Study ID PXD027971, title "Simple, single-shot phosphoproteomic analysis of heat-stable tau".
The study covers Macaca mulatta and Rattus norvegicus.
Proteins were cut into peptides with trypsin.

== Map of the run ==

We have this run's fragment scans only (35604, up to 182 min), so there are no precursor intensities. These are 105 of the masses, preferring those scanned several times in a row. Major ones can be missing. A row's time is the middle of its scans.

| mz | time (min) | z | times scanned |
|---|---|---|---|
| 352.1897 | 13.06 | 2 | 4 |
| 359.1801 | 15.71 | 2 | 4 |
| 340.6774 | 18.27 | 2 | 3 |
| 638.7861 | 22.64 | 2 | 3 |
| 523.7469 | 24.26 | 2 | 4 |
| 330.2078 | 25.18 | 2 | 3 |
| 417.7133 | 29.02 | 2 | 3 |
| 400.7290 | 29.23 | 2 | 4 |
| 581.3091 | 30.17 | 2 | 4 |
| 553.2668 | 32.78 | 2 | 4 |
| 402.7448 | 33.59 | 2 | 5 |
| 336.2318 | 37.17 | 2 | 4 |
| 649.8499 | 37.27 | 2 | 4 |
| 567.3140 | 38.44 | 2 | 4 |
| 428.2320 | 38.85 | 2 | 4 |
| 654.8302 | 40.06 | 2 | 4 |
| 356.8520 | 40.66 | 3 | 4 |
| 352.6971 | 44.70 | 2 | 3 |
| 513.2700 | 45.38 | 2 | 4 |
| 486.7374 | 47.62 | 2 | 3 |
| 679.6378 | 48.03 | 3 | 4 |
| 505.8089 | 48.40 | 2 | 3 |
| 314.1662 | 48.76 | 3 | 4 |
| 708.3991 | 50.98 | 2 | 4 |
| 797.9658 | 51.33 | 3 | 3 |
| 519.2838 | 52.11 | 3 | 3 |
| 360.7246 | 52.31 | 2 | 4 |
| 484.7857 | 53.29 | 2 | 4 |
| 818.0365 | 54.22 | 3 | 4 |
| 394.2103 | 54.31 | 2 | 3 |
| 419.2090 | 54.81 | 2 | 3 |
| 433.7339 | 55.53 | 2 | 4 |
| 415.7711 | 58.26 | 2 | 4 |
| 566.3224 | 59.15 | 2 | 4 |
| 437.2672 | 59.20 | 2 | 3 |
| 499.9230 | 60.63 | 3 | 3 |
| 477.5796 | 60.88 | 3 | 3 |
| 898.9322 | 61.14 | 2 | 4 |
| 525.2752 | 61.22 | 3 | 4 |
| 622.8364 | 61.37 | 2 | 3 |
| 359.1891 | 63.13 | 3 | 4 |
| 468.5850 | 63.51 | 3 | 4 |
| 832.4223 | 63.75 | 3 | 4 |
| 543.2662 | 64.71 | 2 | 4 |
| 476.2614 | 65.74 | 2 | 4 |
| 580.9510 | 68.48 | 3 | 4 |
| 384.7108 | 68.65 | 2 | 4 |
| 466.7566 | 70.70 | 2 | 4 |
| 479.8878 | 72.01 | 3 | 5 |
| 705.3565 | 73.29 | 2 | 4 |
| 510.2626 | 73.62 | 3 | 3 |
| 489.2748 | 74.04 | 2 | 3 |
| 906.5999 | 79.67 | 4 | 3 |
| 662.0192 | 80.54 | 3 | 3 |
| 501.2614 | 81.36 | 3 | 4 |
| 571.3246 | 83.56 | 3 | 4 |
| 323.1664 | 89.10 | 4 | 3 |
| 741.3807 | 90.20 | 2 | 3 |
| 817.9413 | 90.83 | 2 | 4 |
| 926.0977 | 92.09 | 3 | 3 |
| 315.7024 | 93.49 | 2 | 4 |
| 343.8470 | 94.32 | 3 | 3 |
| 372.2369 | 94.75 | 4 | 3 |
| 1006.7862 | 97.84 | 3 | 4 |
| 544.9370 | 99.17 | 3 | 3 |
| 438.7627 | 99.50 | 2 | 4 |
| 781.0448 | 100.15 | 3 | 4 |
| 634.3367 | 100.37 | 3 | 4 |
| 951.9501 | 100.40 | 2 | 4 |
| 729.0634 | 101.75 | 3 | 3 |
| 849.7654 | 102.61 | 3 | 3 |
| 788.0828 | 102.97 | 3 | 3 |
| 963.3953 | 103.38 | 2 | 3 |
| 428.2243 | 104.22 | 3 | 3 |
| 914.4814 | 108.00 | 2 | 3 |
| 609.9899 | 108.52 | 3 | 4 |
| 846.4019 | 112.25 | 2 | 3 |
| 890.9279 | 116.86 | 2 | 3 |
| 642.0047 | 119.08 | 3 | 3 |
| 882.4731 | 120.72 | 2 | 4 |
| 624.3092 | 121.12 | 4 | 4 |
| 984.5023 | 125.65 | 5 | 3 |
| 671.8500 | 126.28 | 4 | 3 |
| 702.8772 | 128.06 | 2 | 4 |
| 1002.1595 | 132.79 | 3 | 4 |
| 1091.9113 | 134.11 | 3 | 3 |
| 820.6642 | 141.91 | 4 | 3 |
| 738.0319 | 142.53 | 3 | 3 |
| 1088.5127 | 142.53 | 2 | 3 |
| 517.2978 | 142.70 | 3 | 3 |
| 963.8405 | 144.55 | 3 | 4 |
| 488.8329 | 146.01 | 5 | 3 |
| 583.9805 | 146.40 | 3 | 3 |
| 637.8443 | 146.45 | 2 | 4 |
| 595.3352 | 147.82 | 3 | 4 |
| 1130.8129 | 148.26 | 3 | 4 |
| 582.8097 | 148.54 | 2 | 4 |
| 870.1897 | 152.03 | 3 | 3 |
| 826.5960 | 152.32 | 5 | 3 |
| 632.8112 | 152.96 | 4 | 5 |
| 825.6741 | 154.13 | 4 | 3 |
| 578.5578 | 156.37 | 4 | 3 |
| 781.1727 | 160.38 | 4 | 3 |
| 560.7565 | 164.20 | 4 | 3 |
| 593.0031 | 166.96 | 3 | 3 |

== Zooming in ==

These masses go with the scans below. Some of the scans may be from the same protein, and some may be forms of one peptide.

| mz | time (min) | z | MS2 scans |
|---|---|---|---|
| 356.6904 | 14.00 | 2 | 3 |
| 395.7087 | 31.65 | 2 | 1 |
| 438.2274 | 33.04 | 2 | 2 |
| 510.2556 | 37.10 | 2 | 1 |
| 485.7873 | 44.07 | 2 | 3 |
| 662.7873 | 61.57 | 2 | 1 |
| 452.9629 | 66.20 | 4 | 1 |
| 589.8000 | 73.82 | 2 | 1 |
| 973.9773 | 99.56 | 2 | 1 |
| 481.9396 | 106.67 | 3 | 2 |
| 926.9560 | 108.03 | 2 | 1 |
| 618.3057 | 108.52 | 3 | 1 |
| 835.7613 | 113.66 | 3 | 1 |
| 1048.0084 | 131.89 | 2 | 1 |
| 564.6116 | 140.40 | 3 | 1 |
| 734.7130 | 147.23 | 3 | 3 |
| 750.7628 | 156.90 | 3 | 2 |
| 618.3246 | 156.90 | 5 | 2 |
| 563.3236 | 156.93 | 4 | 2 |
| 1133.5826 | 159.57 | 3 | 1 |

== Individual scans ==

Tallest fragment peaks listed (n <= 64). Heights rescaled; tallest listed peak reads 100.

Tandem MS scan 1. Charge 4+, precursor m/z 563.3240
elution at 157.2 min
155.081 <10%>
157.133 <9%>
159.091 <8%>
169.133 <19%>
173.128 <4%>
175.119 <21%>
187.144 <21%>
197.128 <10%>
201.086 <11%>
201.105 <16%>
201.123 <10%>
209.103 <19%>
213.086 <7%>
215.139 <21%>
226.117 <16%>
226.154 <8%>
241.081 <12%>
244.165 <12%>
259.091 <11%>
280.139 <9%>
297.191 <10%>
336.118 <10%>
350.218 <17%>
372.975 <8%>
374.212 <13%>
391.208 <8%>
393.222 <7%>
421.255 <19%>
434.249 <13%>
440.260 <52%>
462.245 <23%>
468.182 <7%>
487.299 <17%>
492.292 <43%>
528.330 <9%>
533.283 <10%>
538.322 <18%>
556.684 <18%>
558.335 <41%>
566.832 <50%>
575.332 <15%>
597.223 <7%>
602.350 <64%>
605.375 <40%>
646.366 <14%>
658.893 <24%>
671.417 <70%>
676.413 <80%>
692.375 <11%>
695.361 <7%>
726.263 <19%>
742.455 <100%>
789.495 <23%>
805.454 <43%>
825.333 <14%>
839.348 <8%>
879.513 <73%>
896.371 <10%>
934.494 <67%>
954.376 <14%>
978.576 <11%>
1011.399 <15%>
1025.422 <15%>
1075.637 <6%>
Interpreted peaks: internal-GP (155.081) | internal-PV-CO (169.133) | y(1) (175.119) | internal-PV (197.128) | internal-AE (201.086) | internal-HA (209.103) | internal-AGP (226.117) | internal-EE-H2O (241.081) | internal-EE (259.091) | internal-HAA (280.139) | b(3) (350.218) | y(3) (374.212) | internal-GPVH (391.208) | internal-HAAL (393.222) | b(4) (421.255) | y(8)++ (440.260) | y(4) (487.299) | b(5) (492.292) | y(10)++ (538.322) | y(5) (558.335) | y(11)++ (566.832) | y(12)++ (602.350) | b(6) (605.375) | y(13)++ (658.893) | y(6) (671.417) | b(7) (676.413) | y(7) (742.455) | b(8) (805.454) | y(8) (879.513) | b(9) (934.494) | y(9) (978.576) | y(10) (1075.637)
ID: LVHAALAEELAGPVHALAIQAR, probability 0.99
Protein: BolA-like protein 1 (BOLA1, F7FGU2)

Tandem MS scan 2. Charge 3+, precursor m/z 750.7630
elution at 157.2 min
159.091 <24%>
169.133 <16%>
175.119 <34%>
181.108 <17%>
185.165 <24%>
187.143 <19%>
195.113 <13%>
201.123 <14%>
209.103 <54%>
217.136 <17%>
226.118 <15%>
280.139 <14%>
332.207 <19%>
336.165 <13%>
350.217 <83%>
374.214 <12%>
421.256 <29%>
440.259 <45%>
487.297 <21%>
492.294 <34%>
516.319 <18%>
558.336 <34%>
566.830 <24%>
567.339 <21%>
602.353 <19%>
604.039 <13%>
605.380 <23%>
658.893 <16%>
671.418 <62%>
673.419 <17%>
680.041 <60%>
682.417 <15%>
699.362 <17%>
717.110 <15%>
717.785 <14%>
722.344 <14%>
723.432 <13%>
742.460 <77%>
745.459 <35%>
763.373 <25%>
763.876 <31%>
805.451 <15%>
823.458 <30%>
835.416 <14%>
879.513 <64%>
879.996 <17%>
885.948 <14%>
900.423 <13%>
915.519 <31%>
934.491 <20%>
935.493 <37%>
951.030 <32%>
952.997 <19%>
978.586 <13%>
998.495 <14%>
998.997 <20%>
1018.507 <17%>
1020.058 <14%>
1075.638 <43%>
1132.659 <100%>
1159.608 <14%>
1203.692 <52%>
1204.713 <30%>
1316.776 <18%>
Same neutral mass as scan 1, in a different charge state and at about the same time. The peaks in common include that scan's y(7), y(8), y(8)++, y(9), y(10), y(11)++, y(12)++ and y(13)++.
Interpreted peaks: y(1) (175.119) | internal-HA-CO (181.108) | a(2) (185.165) | internal-HA (209.103) | internal-AGP (226.118) | internal-HAA (280.139) | b(3)-H2O (332.207) | b(3) (350.217) | y(3) (374.214) | b(4) (421.256) | y(8)++ (440.259) | y(4) (487.297) | b(5) (492.294) | y(5) (558.336) | y(11)++ (566.830) | y(12)++ (602.353) | b(6) (605.380) | y(13)++ (658.893) | y(6) (671.418) | y(20)+++ (680.041) | y(7) (742.460) | b(8) (805.451) | y(16)++ (823.458) | y(8) (879.513) | y(17)++ (879.996) | y(18)++ (915.519) | b(9) (934.491) | y(19)++ (951.030) | y(9) (978.586) | y(10) (1075.638) | y(11) (1132.659) | y(12) (1203.692) | y(13) (1316.776)
ID: LVHAALAEELAGPVHALAIQAR, probability 0.99
Protein: BolA-like protein 1 (BOLA1, F7FGU2)

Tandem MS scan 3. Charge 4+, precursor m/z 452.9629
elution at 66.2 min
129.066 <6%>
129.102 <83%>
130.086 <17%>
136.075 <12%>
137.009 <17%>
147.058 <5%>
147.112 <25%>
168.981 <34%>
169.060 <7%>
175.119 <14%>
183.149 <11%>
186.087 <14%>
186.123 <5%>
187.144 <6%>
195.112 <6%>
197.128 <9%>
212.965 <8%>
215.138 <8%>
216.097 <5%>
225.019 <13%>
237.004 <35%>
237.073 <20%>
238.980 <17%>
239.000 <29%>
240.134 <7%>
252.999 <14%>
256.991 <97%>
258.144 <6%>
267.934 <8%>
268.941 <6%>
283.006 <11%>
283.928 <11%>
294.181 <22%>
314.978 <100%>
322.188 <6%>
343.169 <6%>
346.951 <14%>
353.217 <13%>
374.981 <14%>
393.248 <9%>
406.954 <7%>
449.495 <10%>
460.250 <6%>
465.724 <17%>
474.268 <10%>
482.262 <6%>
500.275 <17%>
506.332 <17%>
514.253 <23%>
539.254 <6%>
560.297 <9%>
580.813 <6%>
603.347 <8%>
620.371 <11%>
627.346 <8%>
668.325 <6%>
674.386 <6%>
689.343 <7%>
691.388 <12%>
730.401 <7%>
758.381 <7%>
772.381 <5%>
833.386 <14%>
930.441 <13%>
Interpreted peaks: y(1) (175.119) | a(2) (216.097) | y(2) (322.188) | y(9)+++ (343.169) | y(8)++ (465.724) | y(9)++ (514.253) | y(4) (560.297) | y(5) (689.343) | y(7) (833.386) | y(8) (930.441)
ID: NESSGHAVPPGSETHFR, probability 0.90
Protein: BolA-like protein 1 (BOLA1, F7FGU2)

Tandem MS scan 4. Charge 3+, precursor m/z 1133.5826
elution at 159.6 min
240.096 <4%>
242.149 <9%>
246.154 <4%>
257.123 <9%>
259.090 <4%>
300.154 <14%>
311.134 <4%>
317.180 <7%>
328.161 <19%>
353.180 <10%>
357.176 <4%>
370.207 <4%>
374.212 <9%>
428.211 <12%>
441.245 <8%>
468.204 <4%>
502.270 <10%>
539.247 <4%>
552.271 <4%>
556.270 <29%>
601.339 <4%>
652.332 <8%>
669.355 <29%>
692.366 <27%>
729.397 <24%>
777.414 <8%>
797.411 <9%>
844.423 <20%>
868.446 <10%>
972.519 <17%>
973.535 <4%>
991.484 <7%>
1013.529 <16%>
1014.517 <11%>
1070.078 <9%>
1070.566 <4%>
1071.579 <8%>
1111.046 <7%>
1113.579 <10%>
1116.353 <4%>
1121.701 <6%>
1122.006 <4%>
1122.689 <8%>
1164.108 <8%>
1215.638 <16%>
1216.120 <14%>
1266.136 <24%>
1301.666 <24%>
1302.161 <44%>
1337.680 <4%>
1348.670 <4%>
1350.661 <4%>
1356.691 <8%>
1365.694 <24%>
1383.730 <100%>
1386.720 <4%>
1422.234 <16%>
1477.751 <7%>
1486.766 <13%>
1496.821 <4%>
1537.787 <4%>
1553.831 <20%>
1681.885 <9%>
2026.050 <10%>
Interpreted peaks: internal-QL (242.149) | y(2) (246.154) | internal-QQ (257.123) | b(3) (300.154) | internal-AQQ (328.161) | internal-QQL (370.207) | y(3) (374.212) | b(4) (428.211) | internal-IAQQ (441.245) | y(4) (502.270) | b(5)-NH3 (539.247) | b(5) (556.270) | y(5) (601.339) | b(6)-NH3 (652.332) | b(6) (669.355) | y(12)++ (692.366) | y(6) (729.397) | y(14)++ (777.414) | b(7) (797.411) | y(7) (844.423) | b(8) (868.446) | y(8) (972.519) | y(19)++ (1013.529) | y(20)++ (1070.078) | y(9) (1071.579) | y(21)++ (1113.579) | y(22)++ (1164.108) | y(24)++ (1266.136) | y(25)++ (1301.666) | y(25)++ 13C (1302.161) | y(26)-H2O++ (1356.691) | y(26)++ (1365.694) | y(12) (1383.730) | y(27)++ (1422.234) | y(28)-NH3++ (1477.751) | y(13) (1496.821) | y(14) (1553.831) | y(15) (1681.885) | y(19) (2026.050)
ID: DIAQQLQATCTSLGSSIQGLPTNVKDQVQQAR, probability 0.99
Protein: Perilipin (PLIN3, A0A5F7ZAS1)

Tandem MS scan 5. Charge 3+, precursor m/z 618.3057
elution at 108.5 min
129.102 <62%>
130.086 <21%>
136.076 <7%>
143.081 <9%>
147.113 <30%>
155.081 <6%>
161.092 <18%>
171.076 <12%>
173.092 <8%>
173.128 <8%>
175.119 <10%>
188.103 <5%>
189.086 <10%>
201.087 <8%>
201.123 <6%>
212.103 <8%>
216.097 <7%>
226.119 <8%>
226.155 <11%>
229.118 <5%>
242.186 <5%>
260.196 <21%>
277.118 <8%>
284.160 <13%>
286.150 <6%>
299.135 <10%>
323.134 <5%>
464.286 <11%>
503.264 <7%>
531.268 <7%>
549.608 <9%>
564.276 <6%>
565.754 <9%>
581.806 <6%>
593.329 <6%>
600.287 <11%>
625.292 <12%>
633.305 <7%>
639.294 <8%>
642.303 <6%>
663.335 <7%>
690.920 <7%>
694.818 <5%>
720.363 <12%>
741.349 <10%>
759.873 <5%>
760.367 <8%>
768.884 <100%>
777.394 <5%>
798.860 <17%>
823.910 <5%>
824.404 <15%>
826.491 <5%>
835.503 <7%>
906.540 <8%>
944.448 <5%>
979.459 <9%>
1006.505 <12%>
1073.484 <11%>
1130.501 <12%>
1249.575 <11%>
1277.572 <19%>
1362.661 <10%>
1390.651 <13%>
Interpreted peaks: y(1)-H2O (129.102) | y(1)-NH3 (130.086) | imm Y (136.076) | y(1) (147.113) | a(2) (161.092) | b(2)-H2O (171.076) | internal-SQ-CO (188.103) | b(2) (189.086) | internal-PN (212.103) | internal-SQ (216.097) | internal-QP (226.119) | y(2)-H2O (242.186) | y(2) (260.196) | b(3)-H2O (299.135) | y(4) (464.286) | internal-PNYR (531.268) | y(10)++ (581.806) | y(5) (593.329) | y(11)++ (663.335) | y(12)++ (720.363) | y(13)-H2O++ (759.873) | y(13)-NH3++ (760.367) | y(13)++ (768.884) | y(14)-H2O++ (823.910) | y(14)-NH3++ (824.404) | b(8) (944.448) | y(9) (1006.505)
ID: TSQPNYRPQGMEGFLK, probability 0.99
Protein: MAP7 domain containing 2 (MAP7D2, A0A1D5Q3T0)

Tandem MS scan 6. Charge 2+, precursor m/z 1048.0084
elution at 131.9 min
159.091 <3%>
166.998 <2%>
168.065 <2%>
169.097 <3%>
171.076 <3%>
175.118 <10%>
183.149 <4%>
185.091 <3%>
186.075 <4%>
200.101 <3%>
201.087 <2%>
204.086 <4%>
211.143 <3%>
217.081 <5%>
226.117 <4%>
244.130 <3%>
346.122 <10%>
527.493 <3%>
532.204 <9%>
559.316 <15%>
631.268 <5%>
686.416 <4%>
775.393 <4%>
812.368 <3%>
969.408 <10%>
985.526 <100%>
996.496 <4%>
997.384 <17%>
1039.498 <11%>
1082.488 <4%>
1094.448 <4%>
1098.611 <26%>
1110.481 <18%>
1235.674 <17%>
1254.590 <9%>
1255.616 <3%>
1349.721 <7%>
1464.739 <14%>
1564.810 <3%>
Interpreted peaks: imm W (159.091) | y(1) (175.118) | internal-LP-CO (183.149) | internal-AE (201.087) | internal-LP (211.143) | b(2) (217.081) | b(3) (346.122) | b(4) (532.204) | y(5) (559.316) | b(5) (631.268) | y(7) (775.393) | a(8) (969.408) | y(9) (985.526) | b(8) (997.384) | prec-NH3++ (1039.498) | a(9) (1082.488) | y(10) (1098.611) | b(9) (1110.481) | y(11) (1235.674) | y(12) (1349.721) | y(13) (1464.739)
ID: SEEWVDNHLPLTDAELAR, probability 0.99
Protein: Perilipin (PLIN3, A0A5F7ZAS1)

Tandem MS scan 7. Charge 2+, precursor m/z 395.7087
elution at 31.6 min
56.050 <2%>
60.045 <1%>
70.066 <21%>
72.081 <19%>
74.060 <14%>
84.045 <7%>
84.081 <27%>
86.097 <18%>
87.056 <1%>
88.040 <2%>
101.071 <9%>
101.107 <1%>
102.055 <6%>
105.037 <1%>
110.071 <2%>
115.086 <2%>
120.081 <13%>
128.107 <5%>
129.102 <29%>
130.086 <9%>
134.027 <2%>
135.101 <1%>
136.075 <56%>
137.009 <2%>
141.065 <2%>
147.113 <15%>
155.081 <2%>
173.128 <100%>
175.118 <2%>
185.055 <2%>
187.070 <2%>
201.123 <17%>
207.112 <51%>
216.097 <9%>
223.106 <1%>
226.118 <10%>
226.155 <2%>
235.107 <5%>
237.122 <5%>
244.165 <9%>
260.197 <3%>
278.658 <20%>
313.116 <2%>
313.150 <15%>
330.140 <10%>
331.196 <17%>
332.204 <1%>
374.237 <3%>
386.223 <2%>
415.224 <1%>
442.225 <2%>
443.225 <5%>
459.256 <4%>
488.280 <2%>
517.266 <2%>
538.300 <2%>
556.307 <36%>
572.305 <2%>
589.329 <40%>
Interpreted peaks: imm S (60.045) | imm P (70.066) | imm Q-NH3 (84.045) | imm K-NH3 (84.081) | imm Q (101.071) | imm K (101.107) | y(1)-H2O (129.102) | y(1)-NH3 (130.086) | imm Y (136.075) | y(1) (147.113) | a(2) (207.112) | y(2)-H2O (226.155) | b(2) (235.107) | y(2) (244.165) | y(5)++ (278.658) | internal-PQS (313.150) | y(3) (331.196) | y(4)-NH3 (442.225) | y(4) (459.256) | y(5)-H2O (538.300) | y(5) (556.307)
ID: AYPQSPK, probability 0.99
Protein: MAP7 domain containing 2 (MAP7D2, A0A1D5Q3T0)

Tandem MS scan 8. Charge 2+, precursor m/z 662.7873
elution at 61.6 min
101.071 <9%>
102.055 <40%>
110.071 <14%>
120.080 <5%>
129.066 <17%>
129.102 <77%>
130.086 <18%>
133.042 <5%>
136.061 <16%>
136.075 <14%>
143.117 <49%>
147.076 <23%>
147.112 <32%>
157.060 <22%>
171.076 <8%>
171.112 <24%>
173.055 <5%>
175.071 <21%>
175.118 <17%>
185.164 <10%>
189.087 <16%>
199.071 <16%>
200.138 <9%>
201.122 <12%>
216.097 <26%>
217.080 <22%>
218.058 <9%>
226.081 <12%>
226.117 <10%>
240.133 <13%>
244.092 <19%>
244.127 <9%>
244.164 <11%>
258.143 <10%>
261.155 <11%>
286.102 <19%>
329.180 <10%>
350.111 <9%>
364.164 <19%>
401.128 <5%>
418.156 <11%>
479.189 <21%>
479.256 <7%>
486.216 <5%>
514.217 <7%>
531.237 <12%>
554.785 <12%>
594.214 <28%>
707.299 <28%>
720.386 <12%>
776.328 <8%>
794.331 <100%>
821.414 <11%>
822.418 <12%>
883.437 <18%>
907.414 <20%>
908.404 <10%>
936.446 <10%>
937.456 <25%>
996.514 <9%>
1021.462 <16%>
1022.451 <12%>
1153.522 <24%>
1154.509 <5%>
Interpreted peaks: imm E (102.055) | y(1)-H2O (129.102) | y(1)-NH3 (130.086) | a(2) (147.076) | y(1) (147.112) | b(2)-H2O (157.060) | b(2) (175.071) | y(2)-NH3 (244.127) | y(2) (261.155) | b(3)-H2O (286.102) | y(3) (364.164) | b(4)-NH3 (401.128) | b(4) (418.156) | y(4) (479.189) | b(5)-NH3 (514.217) | b(5) (531.237) | y(5) (594.214) | y(6) (707.299) | y(7)-H2O (776.328) | y(7) (794.331) | y(8) (907.414) | y(9) (1021.462)
ID: SSENLSLDDCNK, probability 0.99
Protein: MAP7 domain containing 2 (MAP7D2, A0A1D5Q3T0)

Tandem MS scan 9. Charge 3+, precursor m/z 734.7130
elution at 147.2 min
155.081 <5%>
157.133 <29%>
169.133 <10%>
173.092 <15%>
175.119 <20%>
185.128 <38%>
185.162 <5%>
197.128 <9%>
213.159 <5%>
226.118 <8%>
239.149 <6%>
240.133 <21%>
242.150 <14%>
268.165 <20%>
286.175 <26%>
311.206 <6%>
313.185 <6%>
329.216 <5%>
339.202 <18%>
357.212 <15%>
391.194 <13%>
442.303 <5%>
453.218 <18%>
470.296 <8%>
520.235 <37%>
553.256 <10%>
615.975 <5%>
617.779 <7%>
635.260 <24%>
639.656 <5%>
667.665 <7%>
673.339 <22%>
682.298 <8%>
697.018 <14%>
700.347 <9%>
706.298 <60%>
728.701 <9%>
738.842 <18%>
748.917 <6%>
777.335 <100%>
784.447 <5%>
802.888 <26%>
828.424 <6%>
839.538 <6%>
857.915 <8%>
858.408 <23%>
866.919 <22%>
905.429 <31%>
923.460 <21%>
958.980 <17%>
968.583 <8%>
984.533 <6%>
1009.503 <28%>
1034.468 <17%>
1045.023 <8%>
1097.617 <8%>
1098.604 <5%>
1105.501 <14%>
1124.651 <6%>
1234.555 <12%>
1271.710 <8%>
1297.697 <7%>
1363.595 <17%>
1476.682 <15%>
Interpreted peaks: internal-AT-H2O (155.081) | a(2) (157.133) | internal-AT (173.092) | y(1) (175.119) | b(2) (185.128) | internal-LQ (242.150) | b(3)-H2O (268.165) | b(3) (286.175) | internal-ALQ (313.185) | a(4) (329.216) | b(4)-H2O (339.202) | b(4) (357.212) | y(3) (391.194) | a(5) (442.303) | y(8)++ (453.218) | b(5) (470.296) | y(4) (520.235) | y(10)++ (553.256) | y(11)++ (617.779) | y(5) (635.260) | y(17)+++ (639.656) | y(18)+++ (673.339) | y(12)++ (682.298) | y(19)+++ (697.018) | y(6) (706.298) | prec-H2O+++ (728.701) | y(13)++ (738.842) | b(14)++ (748.917) | y(7) (777.335) | y(14)++ (802.888) | b(8) (839.538) | y(15)-H2O++ (857.915) | y(15)-NH3++ (858.408) | y(15)++ (866.919) | y(8) (905.429) | y(16)++ (923.460) | y(17)++ (958.980) | b(9) (968.583) | y(18)++ (1009.503) | y(9) (1034.468) | y(19)++ (1045.023) | b(10) (1097.617) | y(10) (1105.501) | y(11) (1234.555) | b(12) (1297.697) | y(12) (1363.595) | y(13) (1476.682)
ID: LATALQKLEEAEKAADESER, probability 0.99
Protein: Tropomyosin 3 (TPM3, A0A5K1VBZ1) (or a close relative)

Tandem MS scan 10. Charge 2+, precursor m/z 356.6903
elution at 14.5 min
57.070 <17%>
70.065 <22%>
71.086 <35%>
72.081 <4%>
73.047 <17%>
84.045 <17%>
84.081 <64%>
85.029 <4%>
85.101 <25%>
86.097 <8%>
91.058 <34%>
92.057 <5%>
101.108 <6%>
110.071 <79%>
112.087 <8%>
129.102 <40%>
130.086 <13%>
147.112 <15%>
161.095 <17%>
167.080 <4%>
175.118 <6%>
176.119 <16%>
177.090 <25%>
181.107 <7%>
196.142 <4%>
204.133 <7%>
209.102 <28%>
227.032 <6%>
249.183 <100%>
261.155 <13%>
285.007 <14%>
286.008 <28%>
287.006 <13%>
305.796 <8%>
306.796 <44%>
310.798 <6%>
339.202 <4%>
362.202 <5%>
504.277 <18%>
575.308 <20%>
Interpreted peaks: imm K-NH3 (84.081) | imm K (101.108) | imm H (110.071) | y(1)-H2O (129.102) | y(1)-NH3 (130.086) | y(1) (147.112) | a(2) (181.107) | y(2) (204.133) | b(2) (209.102) | y(3) (261.155) | y(4) (362.202) | y(6) (504.277) | y(7) (575.308)
ID: HAAATGGK, probability 0.99
Protein: MAP7 domain containing 2 (MAP7D2, A0A1D5Q3T0)

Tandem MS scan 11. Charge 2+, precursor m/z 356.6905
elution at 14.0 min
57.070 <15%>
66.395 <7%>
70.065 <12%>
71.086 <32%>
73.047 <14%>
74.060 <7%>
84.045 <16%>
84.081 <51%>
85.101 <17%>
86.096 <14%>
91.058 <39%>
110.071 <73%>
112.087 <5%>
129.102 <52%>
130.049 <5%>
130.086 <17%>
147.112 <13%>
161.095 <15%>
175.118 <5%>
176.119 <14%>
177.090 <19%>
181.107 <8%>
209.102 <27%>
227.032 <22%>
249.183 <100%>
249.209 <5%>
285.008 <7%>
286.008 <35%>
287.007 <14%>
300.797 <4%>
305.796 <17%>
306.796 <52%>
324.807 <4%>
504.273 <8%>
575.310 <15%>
The same precursor as scan 10. The peaks in common include that scan's b(2), y(1), y(6) and y(7).
Interpreted peaks: imm T (74.060) | imm K-NH3 (84.081) | imm H (110.071) | y(1)-H2O (129.102) | y(1)-NH3 (130.086) | y(1) (147.112) | a(2) (181.107) | b(2) (209.102) | y(6) (504.273) | y(7) (575.310)
ID: HAAATGGK, probability 0.90
Protein: MAP7 domain containing 2 (MAP7D2, A0A1D5Q3T0)

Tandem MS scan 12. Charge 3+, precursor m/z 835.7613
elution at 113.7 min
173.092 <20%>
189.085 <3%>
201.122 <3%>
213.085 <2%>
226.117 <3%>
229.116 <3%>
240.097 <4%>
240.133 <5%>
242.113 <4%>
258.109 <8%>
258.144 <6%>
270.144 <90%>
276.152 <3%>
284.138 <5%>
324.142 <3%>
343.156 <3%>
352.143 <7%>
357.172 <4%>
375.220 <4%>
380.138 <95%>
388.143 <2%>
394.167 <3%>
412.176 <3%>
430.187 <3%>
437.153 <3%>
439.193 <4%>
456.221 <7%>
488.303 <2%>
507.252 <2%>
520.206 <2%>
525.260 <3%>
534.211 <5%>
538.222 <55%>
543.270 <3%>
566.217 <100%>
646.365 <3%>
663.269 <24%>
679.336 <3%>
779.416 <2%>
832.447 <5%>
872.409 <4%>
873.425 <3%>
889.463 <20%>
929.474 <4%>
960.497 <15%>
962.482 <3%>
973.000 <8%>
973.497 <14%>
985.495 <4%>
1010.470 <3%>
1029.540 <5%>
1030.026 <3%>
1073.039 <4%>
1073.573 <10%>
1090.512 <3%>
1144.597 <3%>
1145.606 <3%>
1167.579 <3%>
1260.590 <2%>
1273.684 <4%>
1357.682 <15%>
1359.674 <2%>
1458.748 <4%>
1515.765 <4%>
Interpreted peaks: b(2) (173.092) | b(3)-H2O (242.113) | y(2)-H2O (258.144) | y(2) (276.152) | b(4)-H2O (343.156) | y(3) (375.220) | b(5)-H2O (430.187) | y(4) (488.303) | b(6)-H2O (543.270) | y(6) (646.365) | y(16)++ (779.416) | y(8) (832.447) | y(9) (889.463) | y(20)++ (929.474) | y(10) (960.497) | y(21)++ (973.000) | y(21)++ 13C (973.497) | y(22)++ (1029.540) | y(23)++ (1073.039) | y(11) (1073.573) | y(12) (1144.597) | y(12) 13C (1145.606) | y(13) (1273.684) | y(15) (1458.748)
ID: ATSTSISGAGDVGKEALAGGEASLVEK, probability 0.99
Protein: MAP7 domain containing 2 (MAP7D2, A0A1D5Q3T0)

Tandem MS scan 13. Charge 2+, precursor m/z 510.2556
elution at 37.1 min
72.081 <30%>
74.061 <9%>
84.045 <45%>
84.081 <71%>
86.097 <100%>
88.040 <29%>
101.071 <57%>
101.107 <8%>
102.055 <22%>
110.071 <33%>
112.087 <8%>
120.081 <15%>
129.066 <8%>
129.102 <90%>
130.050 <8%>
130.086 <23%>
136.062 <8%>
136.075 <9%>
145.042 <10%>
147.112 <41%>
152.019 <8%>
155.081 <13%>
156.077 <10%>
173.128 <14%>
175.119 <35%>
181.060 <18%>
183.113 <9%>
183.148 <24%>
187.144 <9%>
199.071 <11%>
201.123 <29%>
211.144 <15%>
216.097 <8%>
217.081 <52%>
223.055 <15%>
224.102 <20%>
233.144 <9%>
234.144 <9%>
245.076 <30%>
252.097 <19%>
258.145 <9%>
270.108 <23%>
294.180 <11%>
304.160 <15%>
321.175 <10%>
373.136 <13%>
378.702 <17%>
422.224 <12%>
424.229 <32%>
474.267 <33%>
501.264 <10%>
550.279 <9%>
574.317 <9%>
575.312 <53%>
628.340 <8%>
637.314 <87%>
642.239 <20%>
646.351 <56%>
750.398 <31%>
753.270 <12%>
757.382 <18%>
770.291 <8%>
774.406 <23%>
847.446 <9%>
Interpreted peaks: imm T (74.061) | imm Q-NH3 (84.045) | imm K-NH3 (84.081) | imm L/I (86.097) | a(1) (88.040) | imm Q (101.071) | imm K (101.107) | y(1)-H2O (129.102) | y(1)-NH3 (130.086) | y(1) (147.112) | y(2) (234.144) | b(3)-H2O (252.097) | b(3) (270.108) | y(3) (321.175) | y(4) (422.224) | y(8)++ (424.229) | y(5) (550.279) | y(6) (637.314) | y(7) (750.398) | y(8) (847.446)
ID: DGPLSQTSSK, probability 0.99
Protein: Transforming acidic coiled-coil-containing protein C-terminal domain-containing protein (EGK_18863, G7MZ51)

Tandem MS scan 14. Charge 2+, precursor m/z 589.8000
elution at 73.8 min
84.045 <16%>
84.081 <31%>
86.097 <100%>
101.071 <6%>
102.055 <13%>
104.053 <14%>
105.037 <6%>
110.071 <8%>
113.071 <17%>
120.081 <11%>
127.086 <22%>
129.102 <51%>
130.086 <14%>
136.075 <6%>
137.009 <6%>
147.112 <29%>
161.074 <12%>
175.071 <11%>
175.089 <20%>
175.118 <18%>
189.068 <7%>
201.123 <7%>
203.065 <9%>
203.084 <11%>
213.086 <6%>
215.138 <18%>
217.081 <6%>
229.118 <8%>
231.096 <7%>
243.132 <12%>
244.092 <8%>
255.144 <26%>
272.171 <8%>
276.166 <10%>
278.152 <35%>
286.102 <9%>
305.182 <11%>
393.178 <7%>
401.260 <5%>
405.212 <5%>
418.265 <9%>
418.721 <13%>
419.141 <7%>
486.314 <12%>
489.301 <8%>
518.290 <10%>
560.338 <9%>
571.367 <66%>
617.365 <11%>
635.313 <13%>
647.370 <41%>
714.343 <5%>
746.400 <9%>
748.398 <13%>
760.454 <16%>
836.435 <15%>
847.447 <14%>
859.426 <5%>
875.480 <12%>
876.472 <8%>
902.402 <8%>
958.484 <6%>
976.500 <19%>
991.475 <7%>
Interpreted peaks: imm K-NH3 (84.081) | imm L/I (86.097) | y(1)-H2O (129.102) | y(1)-NH3 (130.086) | y(1) (147.112) | a(2) (175.071) | b(2) (203.065) | b(3)-H2O (286.102) | y(3) (305.182) | y(4) (418.265) | b(4) (419.141) | y(5) (489.301) | y(6) (560.338) | y(7) (647.370) | y(8) (760.454) | y(9) (875.480)
ID: DSTDISAALGTK, probability 0.99
Protein: Transforming acidic coiled-coil-containing protein C-terminal domain-containing protein (EGK_18863, G7MZ51)

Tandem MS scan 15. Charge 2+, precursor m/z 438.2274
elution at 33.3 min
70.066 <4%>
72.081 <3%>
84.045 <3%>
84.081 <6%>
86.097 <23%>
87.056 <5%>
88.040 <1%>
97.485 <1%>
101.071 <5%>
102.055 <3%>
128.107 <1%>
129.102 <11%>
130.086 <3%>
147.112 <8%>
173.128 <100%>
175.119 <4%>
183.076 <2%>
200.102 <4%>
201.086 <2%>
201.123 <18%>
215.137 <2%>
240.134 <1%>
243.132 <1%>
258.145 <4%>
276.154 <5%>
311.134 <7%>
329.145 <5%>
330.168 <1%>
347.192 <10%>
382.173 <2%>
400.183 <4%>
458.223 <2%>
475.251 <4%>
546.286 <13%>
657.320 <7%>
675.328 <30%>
Interpreted peaks: imm E-H2O (84.045) | imm K-NH3 (84.081) | imm L/I (86.097) | imm Q (101.071) | imm E (102.055) | y(1)-H2O (129.102) | y(1)-NH3 (130.086) | y(1) (147.112) | a(2) (173.128) | internal-EA-H2O (183.076) | internal-AQ (200.102) | internal-EA (201.086) | b(2) (201.123) | internal-LE-CO (215.137) | internal-LE (243.132) | y(2)-H2O (258.145) | y(2) (276.154) | internal-EAQ-H2O (311.134) | internal-EAQ (329.145) | b(3) (330.168) | y(3) (347.192) | internal-EAQA (400.183) | y(4)-NH3 (458.223) | y(4) (475.251) | y(5) (546.286) | y(6)-H2O (657.320) | y(6) (675.328)
ID: SLEAQAEK, probability 0.99
Protein: Tropomyosin 3 (TPM3, A0A5K1VBZ1) (or a close relative)

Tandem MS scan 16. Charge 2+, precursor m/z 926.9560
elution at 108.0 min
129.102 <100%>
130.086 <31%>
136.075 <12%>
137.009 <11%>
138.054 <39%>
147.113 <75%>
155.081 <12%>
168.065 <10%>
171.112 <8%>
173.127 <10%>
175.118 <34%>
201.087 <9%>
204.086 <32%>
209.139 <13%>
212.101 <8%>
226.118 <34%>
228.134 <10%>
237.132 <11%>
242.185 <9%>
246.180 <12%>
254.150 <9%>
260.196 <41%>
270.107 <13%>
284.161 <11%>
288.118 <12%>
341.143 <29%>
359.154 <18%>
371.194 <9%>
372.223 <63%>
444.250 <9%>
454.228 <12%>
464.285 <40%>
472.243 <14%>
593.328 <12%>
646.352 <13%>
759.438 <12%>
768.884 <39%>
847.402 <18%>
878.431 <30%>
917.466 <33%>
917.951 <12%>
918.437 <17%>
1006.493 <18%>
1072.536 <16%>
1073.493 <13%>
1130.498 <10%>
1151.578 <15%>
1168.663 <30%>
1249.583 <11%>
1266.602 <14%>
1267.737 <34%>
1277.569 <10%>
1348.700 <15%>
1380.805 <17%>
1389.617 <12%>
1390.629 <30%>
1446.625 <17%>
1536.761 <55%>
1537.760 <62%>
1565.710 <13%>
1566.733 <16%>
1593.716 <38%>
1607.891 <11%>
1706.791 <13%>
The same neutral mass as scan 5, in a different charge state and at about the same time. The peaks in common include that scan's y(1), y(2), y(4), y(5), y(9) and y(13)++.
Interpreted peaks: y(1)-H2O (129.102) | y(1)-NH3 (130.086) | imm Y (136.075) | y(1) (147.113) | y(2)-H2O (242.185) | y(2) (260.196) | y(4) (464.285) | y(5) (593.328) | y(13)++ (768.884) | b(7) (847.402) | prec-H2O++ (917.951) | prec-NH3++ (918.437) | y(9) (1006.493) | b(12) (1389.617) | y(13) (1536.761) | y(13) 13C (1537.760) | a(14) (1565.710) | b(14) (1593.716) | b(15) (1706.791)
ID: TSQPNYRPQGMEGFLK, probability 0.99
Protein: MAP7 domain containing 2 (MAP7D2, A0A1D5Q3T0)

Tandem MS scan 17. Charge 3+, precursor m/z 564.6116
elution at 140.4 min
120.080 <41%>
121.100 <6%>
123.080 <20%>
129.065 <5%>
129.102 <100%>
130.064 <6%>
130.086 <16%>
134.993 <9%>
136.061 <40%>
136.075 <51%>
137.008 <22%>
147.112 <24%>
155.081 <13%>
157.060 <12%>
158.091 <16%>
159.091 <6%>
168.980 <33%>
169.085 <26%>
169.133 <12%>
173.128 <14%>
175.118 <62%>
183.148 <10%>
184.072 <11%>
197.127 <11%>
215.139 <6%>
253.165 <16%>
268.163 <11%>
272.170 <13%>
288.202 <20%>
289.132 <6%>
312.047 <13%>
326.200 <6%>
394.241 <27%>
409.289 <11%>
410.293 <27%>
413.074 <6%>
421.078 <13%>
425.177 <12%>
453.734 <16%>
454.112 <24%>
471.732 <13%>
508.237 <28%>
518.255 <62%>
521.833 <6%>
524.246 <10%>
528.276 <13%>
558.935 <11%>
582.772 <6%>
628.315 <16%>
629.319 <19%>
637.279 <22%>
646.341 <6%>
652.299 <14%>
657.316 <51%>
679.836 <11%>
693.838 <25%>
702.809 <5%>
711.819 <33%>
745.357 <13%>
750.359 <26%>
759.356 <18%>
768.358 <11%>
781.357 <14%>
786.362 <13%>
Interpreted peaks: y(1)-NH3 (158.091) | y(1) (175.118) | b(2)-NH3 (253.165) | y(2)-NH3 (289.132) | y(7)++ (453.734) | b(7)++ (471.732) | y(4) (508.237) | y(8)++ (518.255) | b(4) (528.276) | prec-NH3+++ (558.935) | y(9)++ (582.772) | b(10)++ (628.315) | a(5) (629.319) | y(5) (637.279) | b(5) (657.316) | b(11)++ (693.838) | y(11)-H2O++ (702.809) | y(11)++ (711.819) | y(6) (750.359) | b(12)++ (759.356) | b(6)-H2O (768.358) | y(12)-NH3++ (781.357) | b(6) (786.362)
ID: LREEEERLEAMMR, probability 0.99
Protein: MAP7 domain containing 2 (MAP7D2, A0A1D5Q3T0)

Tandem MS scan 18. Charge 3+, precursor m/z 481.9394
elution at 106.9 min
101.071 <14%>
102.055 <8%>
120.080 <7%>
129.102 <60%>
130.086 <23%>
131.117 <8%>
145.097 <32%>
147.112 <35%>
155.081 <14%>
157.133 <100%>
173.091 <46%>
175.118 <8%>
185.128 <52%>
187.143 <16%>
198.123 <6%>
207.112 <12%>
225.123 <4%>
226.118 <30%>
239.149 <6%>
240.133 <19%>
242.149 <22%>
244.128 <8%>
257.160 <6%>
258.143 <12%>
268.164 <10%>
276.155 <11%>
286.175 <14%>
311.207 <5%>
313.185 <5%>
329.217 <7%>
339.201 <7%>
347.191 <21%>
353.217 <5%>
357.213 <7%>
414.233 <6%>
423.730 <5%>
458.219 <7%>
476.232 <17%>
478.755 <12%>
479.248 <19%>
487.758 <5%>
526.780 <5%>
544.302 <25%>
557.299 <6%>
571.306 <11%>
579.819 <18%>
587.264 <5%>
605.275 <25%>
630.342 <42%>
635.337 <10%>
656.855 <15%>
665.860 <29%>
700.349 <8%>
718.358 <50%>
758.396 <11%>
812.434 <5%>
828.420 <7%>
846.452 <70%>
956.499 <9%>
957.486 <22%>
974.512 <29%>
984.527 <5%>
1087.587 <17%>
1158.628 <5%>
Relative to scan 9, this peptide measures about 758.32 Da lighter. The peaks in common include that scan's b(2), b(3) and b(4). Moved by the same mass: that scan's y(8) to 147.112 (y(1) here), y(9) to 276.155 (y(2) here), y(11) to 476.232 (y(4) here), y(12) to 605.275 (y(5) here), y(13) to 718.358 (y(6) here).
Interpreted peaks: imm Q (101.071) | imm E (102.055) | y(1)-H2O (129.102) | y(1)-NH3 (130.086) | internal-AT-CO (145.097) | y(1) (147.112) | internal-AT-H2O (155.081) | a(2) (157.133) | internal-AT (173.091) | b(2) (185.128) | internal-ATA-H2O (226.118) | internal-LQ (242.149) | internal-ATA (244.128) | internal-QK (257.160) | y(2)-H2O (258.143) | b(3)-H2O (268.164) | y(2) (276.155) | b(3) (286.175) | internal-ALQ (313.185) | a(4) (329.217) | b(4)-H2O (339.201) | y(3) (347.191) | b(4) (357.213) | internal-TALQ (414.233) | y(7)++ (423.730) | y(4)-H2O (458.219) | y(4) (476.232) | y(8)-H2O++ (478.755) | y(8)-NH3++ (479.248) | y(8)++ (487.758) | y(9)++ (544.302) | y(10)-NH3++ (571.306) | y(10)++ (579.819) | y(5)-H2O (587.264) | y(5) (605.275) | y(11)++ (630.342) | y(12)-H2O++ (656.855) | y(12)++ (665.860) | y(6)-H2O (700.349) | y(6) (718.358) | y(7) (846.452) | y(8)-H2O (956.499) | y(8)-NH3 (957.486) | y(8) (974.512) | y(9) (1087.587) | y(10) (1158.628)
ID: LATALQKLEEAEK, probability 0.99
Protein: Tropomyosin 3 (TPM3, A0A5K1VBZ1) (or a close relative)

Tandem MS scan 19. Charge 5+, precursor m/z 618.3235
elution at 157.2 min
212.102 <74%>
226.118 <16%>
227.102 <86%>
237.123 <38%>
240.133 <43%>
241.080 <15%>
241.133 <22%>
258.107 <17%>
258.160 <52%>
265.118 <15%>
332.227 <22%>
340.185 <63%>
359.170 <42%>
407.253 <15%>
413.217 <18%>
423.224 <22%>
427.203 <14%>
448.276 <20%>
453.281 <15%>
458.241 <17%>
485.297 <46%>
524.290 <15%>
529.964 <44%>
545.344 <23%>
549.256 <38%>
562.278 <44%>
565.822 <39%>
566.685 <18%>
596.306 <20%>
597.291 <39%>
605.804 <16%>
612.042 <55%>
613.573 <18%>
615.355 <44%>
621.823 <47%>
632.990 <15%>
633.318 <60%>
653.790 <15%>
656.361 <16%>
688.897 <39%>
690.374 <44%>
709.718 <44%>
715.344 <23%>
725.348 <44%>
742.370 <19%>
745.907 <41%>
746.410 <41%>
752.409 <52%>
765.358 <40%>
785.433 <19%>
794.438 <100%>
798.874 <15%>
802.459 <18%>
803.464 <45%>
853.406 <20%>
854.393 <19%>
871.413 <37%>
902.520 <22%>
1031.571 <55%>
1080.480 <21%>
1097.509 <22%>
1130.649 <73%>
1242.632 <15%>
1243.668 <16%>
Interpreted peaks: none
ID: unassigned

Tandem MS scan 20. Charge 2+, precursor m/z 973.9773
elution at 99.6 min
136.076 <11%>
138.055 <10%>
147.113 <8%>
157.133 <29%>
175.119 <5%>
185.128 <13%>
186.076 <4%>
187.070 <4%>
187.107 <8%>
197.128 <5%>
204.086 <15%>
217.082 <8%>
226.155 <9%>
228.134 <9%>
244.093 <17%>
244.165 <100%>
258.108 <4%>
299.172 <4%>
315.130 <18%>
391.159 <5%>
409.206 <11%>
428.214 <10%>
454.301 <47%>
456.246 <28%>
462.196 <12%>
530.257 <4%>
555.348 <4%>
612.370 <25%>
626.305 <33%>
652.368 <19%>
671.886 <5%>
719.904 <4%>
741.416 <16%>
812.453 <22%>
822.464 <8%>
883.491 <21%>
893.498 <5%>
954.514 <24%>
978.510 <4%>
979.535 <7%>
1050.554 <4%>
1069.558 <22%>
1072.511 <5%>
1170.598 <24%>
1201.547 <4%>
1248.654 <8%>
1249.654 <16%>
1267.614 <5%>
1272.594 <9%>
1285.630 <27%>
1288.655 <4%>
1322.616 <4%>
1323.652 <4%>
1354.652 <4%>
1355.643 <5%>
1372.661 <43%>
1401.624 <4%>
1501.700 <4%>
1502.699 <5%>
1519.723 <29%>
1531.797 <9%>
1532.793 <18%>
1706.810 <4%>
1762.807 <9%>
Interpreted peaks: y(1) (147.113) | a(2) (157.133) | b(2) (185.128) | internal-GE (187.070) | internal-DT (217.082) | y(2)-H2O (226.155) | internal-IGG (228.134) | internal-GGE (244.093) | y(2) (244.165) | internal-DAA (258.108) | b(4) (299.172) | internal-GGEF (391.159) | b(5) (428.214) | y(4) (454.301) | y(5) (555.348) | y(6) (612.370) | y(7) (741.416) | y(8) (812.453) | y(9) (883.491) | y(11) (1069.558) | y(12) (1170.598) | y(13)-H2O (1267.614) | y(13) (1285.630) | y(14)-H2O (1354.652) | y(14)-NH3 (1355.643) | y(14) (1372.661) | y(15)-H2O (1501.700) | y(15)-NH3 (1502.699) | y(15) (1519.723) | y(18) (1762.807)
ID: AIGGEFSDTDAAAEGTPLPK, probability 0.90
Protein: Transforming acidic coiled-coil-containing protein C-terminal domain-containing protein (EGK_18863, G7MZ51)

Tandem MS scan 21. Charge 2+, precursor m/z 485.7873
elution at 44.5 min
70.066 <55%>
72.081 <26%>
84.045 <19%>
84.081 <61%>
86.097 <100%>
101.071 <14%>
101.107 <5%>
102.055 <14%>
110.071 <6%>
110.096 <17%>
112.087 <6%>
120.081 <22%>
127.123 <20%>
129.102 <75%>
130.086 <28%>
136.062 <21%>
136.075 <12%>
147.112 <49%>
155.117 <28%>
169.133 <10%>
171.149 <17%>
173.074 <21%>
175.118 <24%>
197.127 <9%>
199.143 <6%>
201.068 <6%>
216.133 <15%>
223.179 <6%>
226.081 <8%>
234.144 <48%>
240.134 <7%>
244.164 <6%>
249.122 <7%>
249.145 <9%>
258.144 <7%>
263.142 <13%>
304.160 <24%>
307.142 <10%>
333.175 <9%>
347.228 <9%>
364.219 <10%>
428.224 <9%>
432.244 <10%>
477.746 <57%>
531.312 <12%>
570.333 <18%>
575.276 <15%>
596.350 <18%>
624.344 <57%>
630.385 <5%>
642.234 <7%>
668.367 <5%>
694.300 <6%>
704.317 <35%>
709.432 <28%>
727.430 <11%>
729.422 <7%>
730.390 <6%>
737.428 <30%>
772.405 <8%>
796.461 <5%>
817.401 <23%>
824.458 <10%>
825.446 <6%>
Interpreted peaks: imm P (70.066) | imm V (72.081) | imm K-NH3 (84.081) | imm L/I (86.097) | imm K (101.107) | imm R-NH3 (112.087) | y(1)-H2O (129.102) | y(1)-NH3 (130.086) | y(1) (147.112) | y(2)-H2O (216.133) | y(2) (234.144) | b(5)++ (263.142) | b(6)-NH3++ (304.160) | y(3) (347.228) | b(4) (428.224) | a(6) (596.350) | b(6) (624.344) | y(6) (630.385) | a(7) (709.432) | b(7) (737.428) | y(8)-H2O (796.461) | b(8) (824.458)
ID: RPSSPVISK, probability 0.99
Protein: MAP7 domain containing 2 (MAP7D2, A0A1D5Q3T0)

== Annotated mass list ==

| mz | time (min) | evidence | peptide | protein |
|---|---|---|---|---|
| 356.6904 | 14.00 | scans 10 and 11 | HAAATGGK | MAP7D2 |
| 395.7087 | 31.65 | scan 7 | AYPQSPK | MAP7D2 |
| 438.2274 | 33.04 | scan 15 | SLEAQAEK | TPM3 (or a close relative) |
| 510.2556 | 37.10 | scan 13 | DGPLSQTSSK | Transforming acidic coiled-coil-containing protein C-terminal domain-containing protein (G7MZ51) |
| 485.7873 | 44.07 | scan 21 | RPSSPVISK | MAP7D2 |
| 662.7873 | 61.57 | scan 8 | SSENLSLDDCNK | MAP7D2 |
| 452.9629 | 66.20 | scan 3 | NESSGHAVPPGSETHFR | BOLA1 |
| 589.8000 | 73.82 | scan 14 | DSTDISAALGTK | Transforming acidic coiled-coil-containing protein C-terminal domain-containing protein (G7MZ51) |
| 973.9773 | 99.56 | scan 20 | AIGGEFSDTDAAAEGTPLPK | Transforming acidic coiled-coil-containing protein C-terminal domain-containing protein (G7MZ51) |
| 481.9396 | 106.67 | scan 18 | LATALQKLEEAEK | TPM3 (or a close relative) |
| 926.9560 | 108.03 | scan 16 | TSQPNYRPQGMEGFLK | MAP7D2 |
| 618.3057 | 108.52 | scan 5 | TSQPNYRPQGMEGFLK | MAP7D2 |
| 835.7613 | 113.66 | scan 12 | ATSTSISGAGDVGKEALAGGEASLVEK | MAP7D2 |
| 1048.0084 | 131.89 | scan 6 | SEEWVDNHLPLTDAELAR | PLIN3 |
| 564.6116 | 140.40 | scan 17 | LREEEERLEAMMR | MAP7D2 |
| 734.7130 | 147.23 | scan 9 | LATALQKLEEAEKAADESER | TPM3 (or a close relative) |
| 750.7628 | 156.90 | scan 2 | LVHAALAEELAGPVHALAIQAR | BOLA1 |
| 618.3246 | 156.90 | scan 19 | unassigned | - |
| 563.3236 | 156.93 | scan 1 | LVHAALAEELAGPVHALAIQAR | BOLA1 |
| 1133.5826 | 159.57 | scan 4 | DIAQQLQATCTSLGSSIQGLPTNVKDQVQQAR | PLIN3 |

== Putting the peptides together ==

- Scans 1, 2 and 3: 2 peptides of BolA-like protein 1 (BOLA1, F7FGU2). These scans cover residues 53-69 and 88-109 of its 137 residues.
- Scans 4 and 6: 2 peptides of Perilipin (PLIN3, A0A5F7ZAS1). These scans cover residues 236-253 and 372-403 of its 474 residues.
- Scans 5, 7, 8, 10, 11, 12, 16, 17 and 21: 7 peptides of MAP7 domain containing 2 (MAP7D2, A0A1D5Q3T0). These scans cover residues 34-49, 119-131, 253-279, 311-319, 324-330, 397-404 and 730-741 of its 760 residues.
- Scans 9, 15 and 18: 3 peptides of Tropomyosin 3 (TPM3, A0A5K1VBZ1). These scans cover residues 70-89 and 170-177 of its 247 residues. Each could also come from a close relative.
- Scans 13, 14 and 20: 3 peptides of Transforming acidic coiled-coil-containing protein C-terminal domain-containing protein (EGK_18863, G7MZ51). These scans cover residues 158-169, 242-261 and 375-384 of its 818 residues.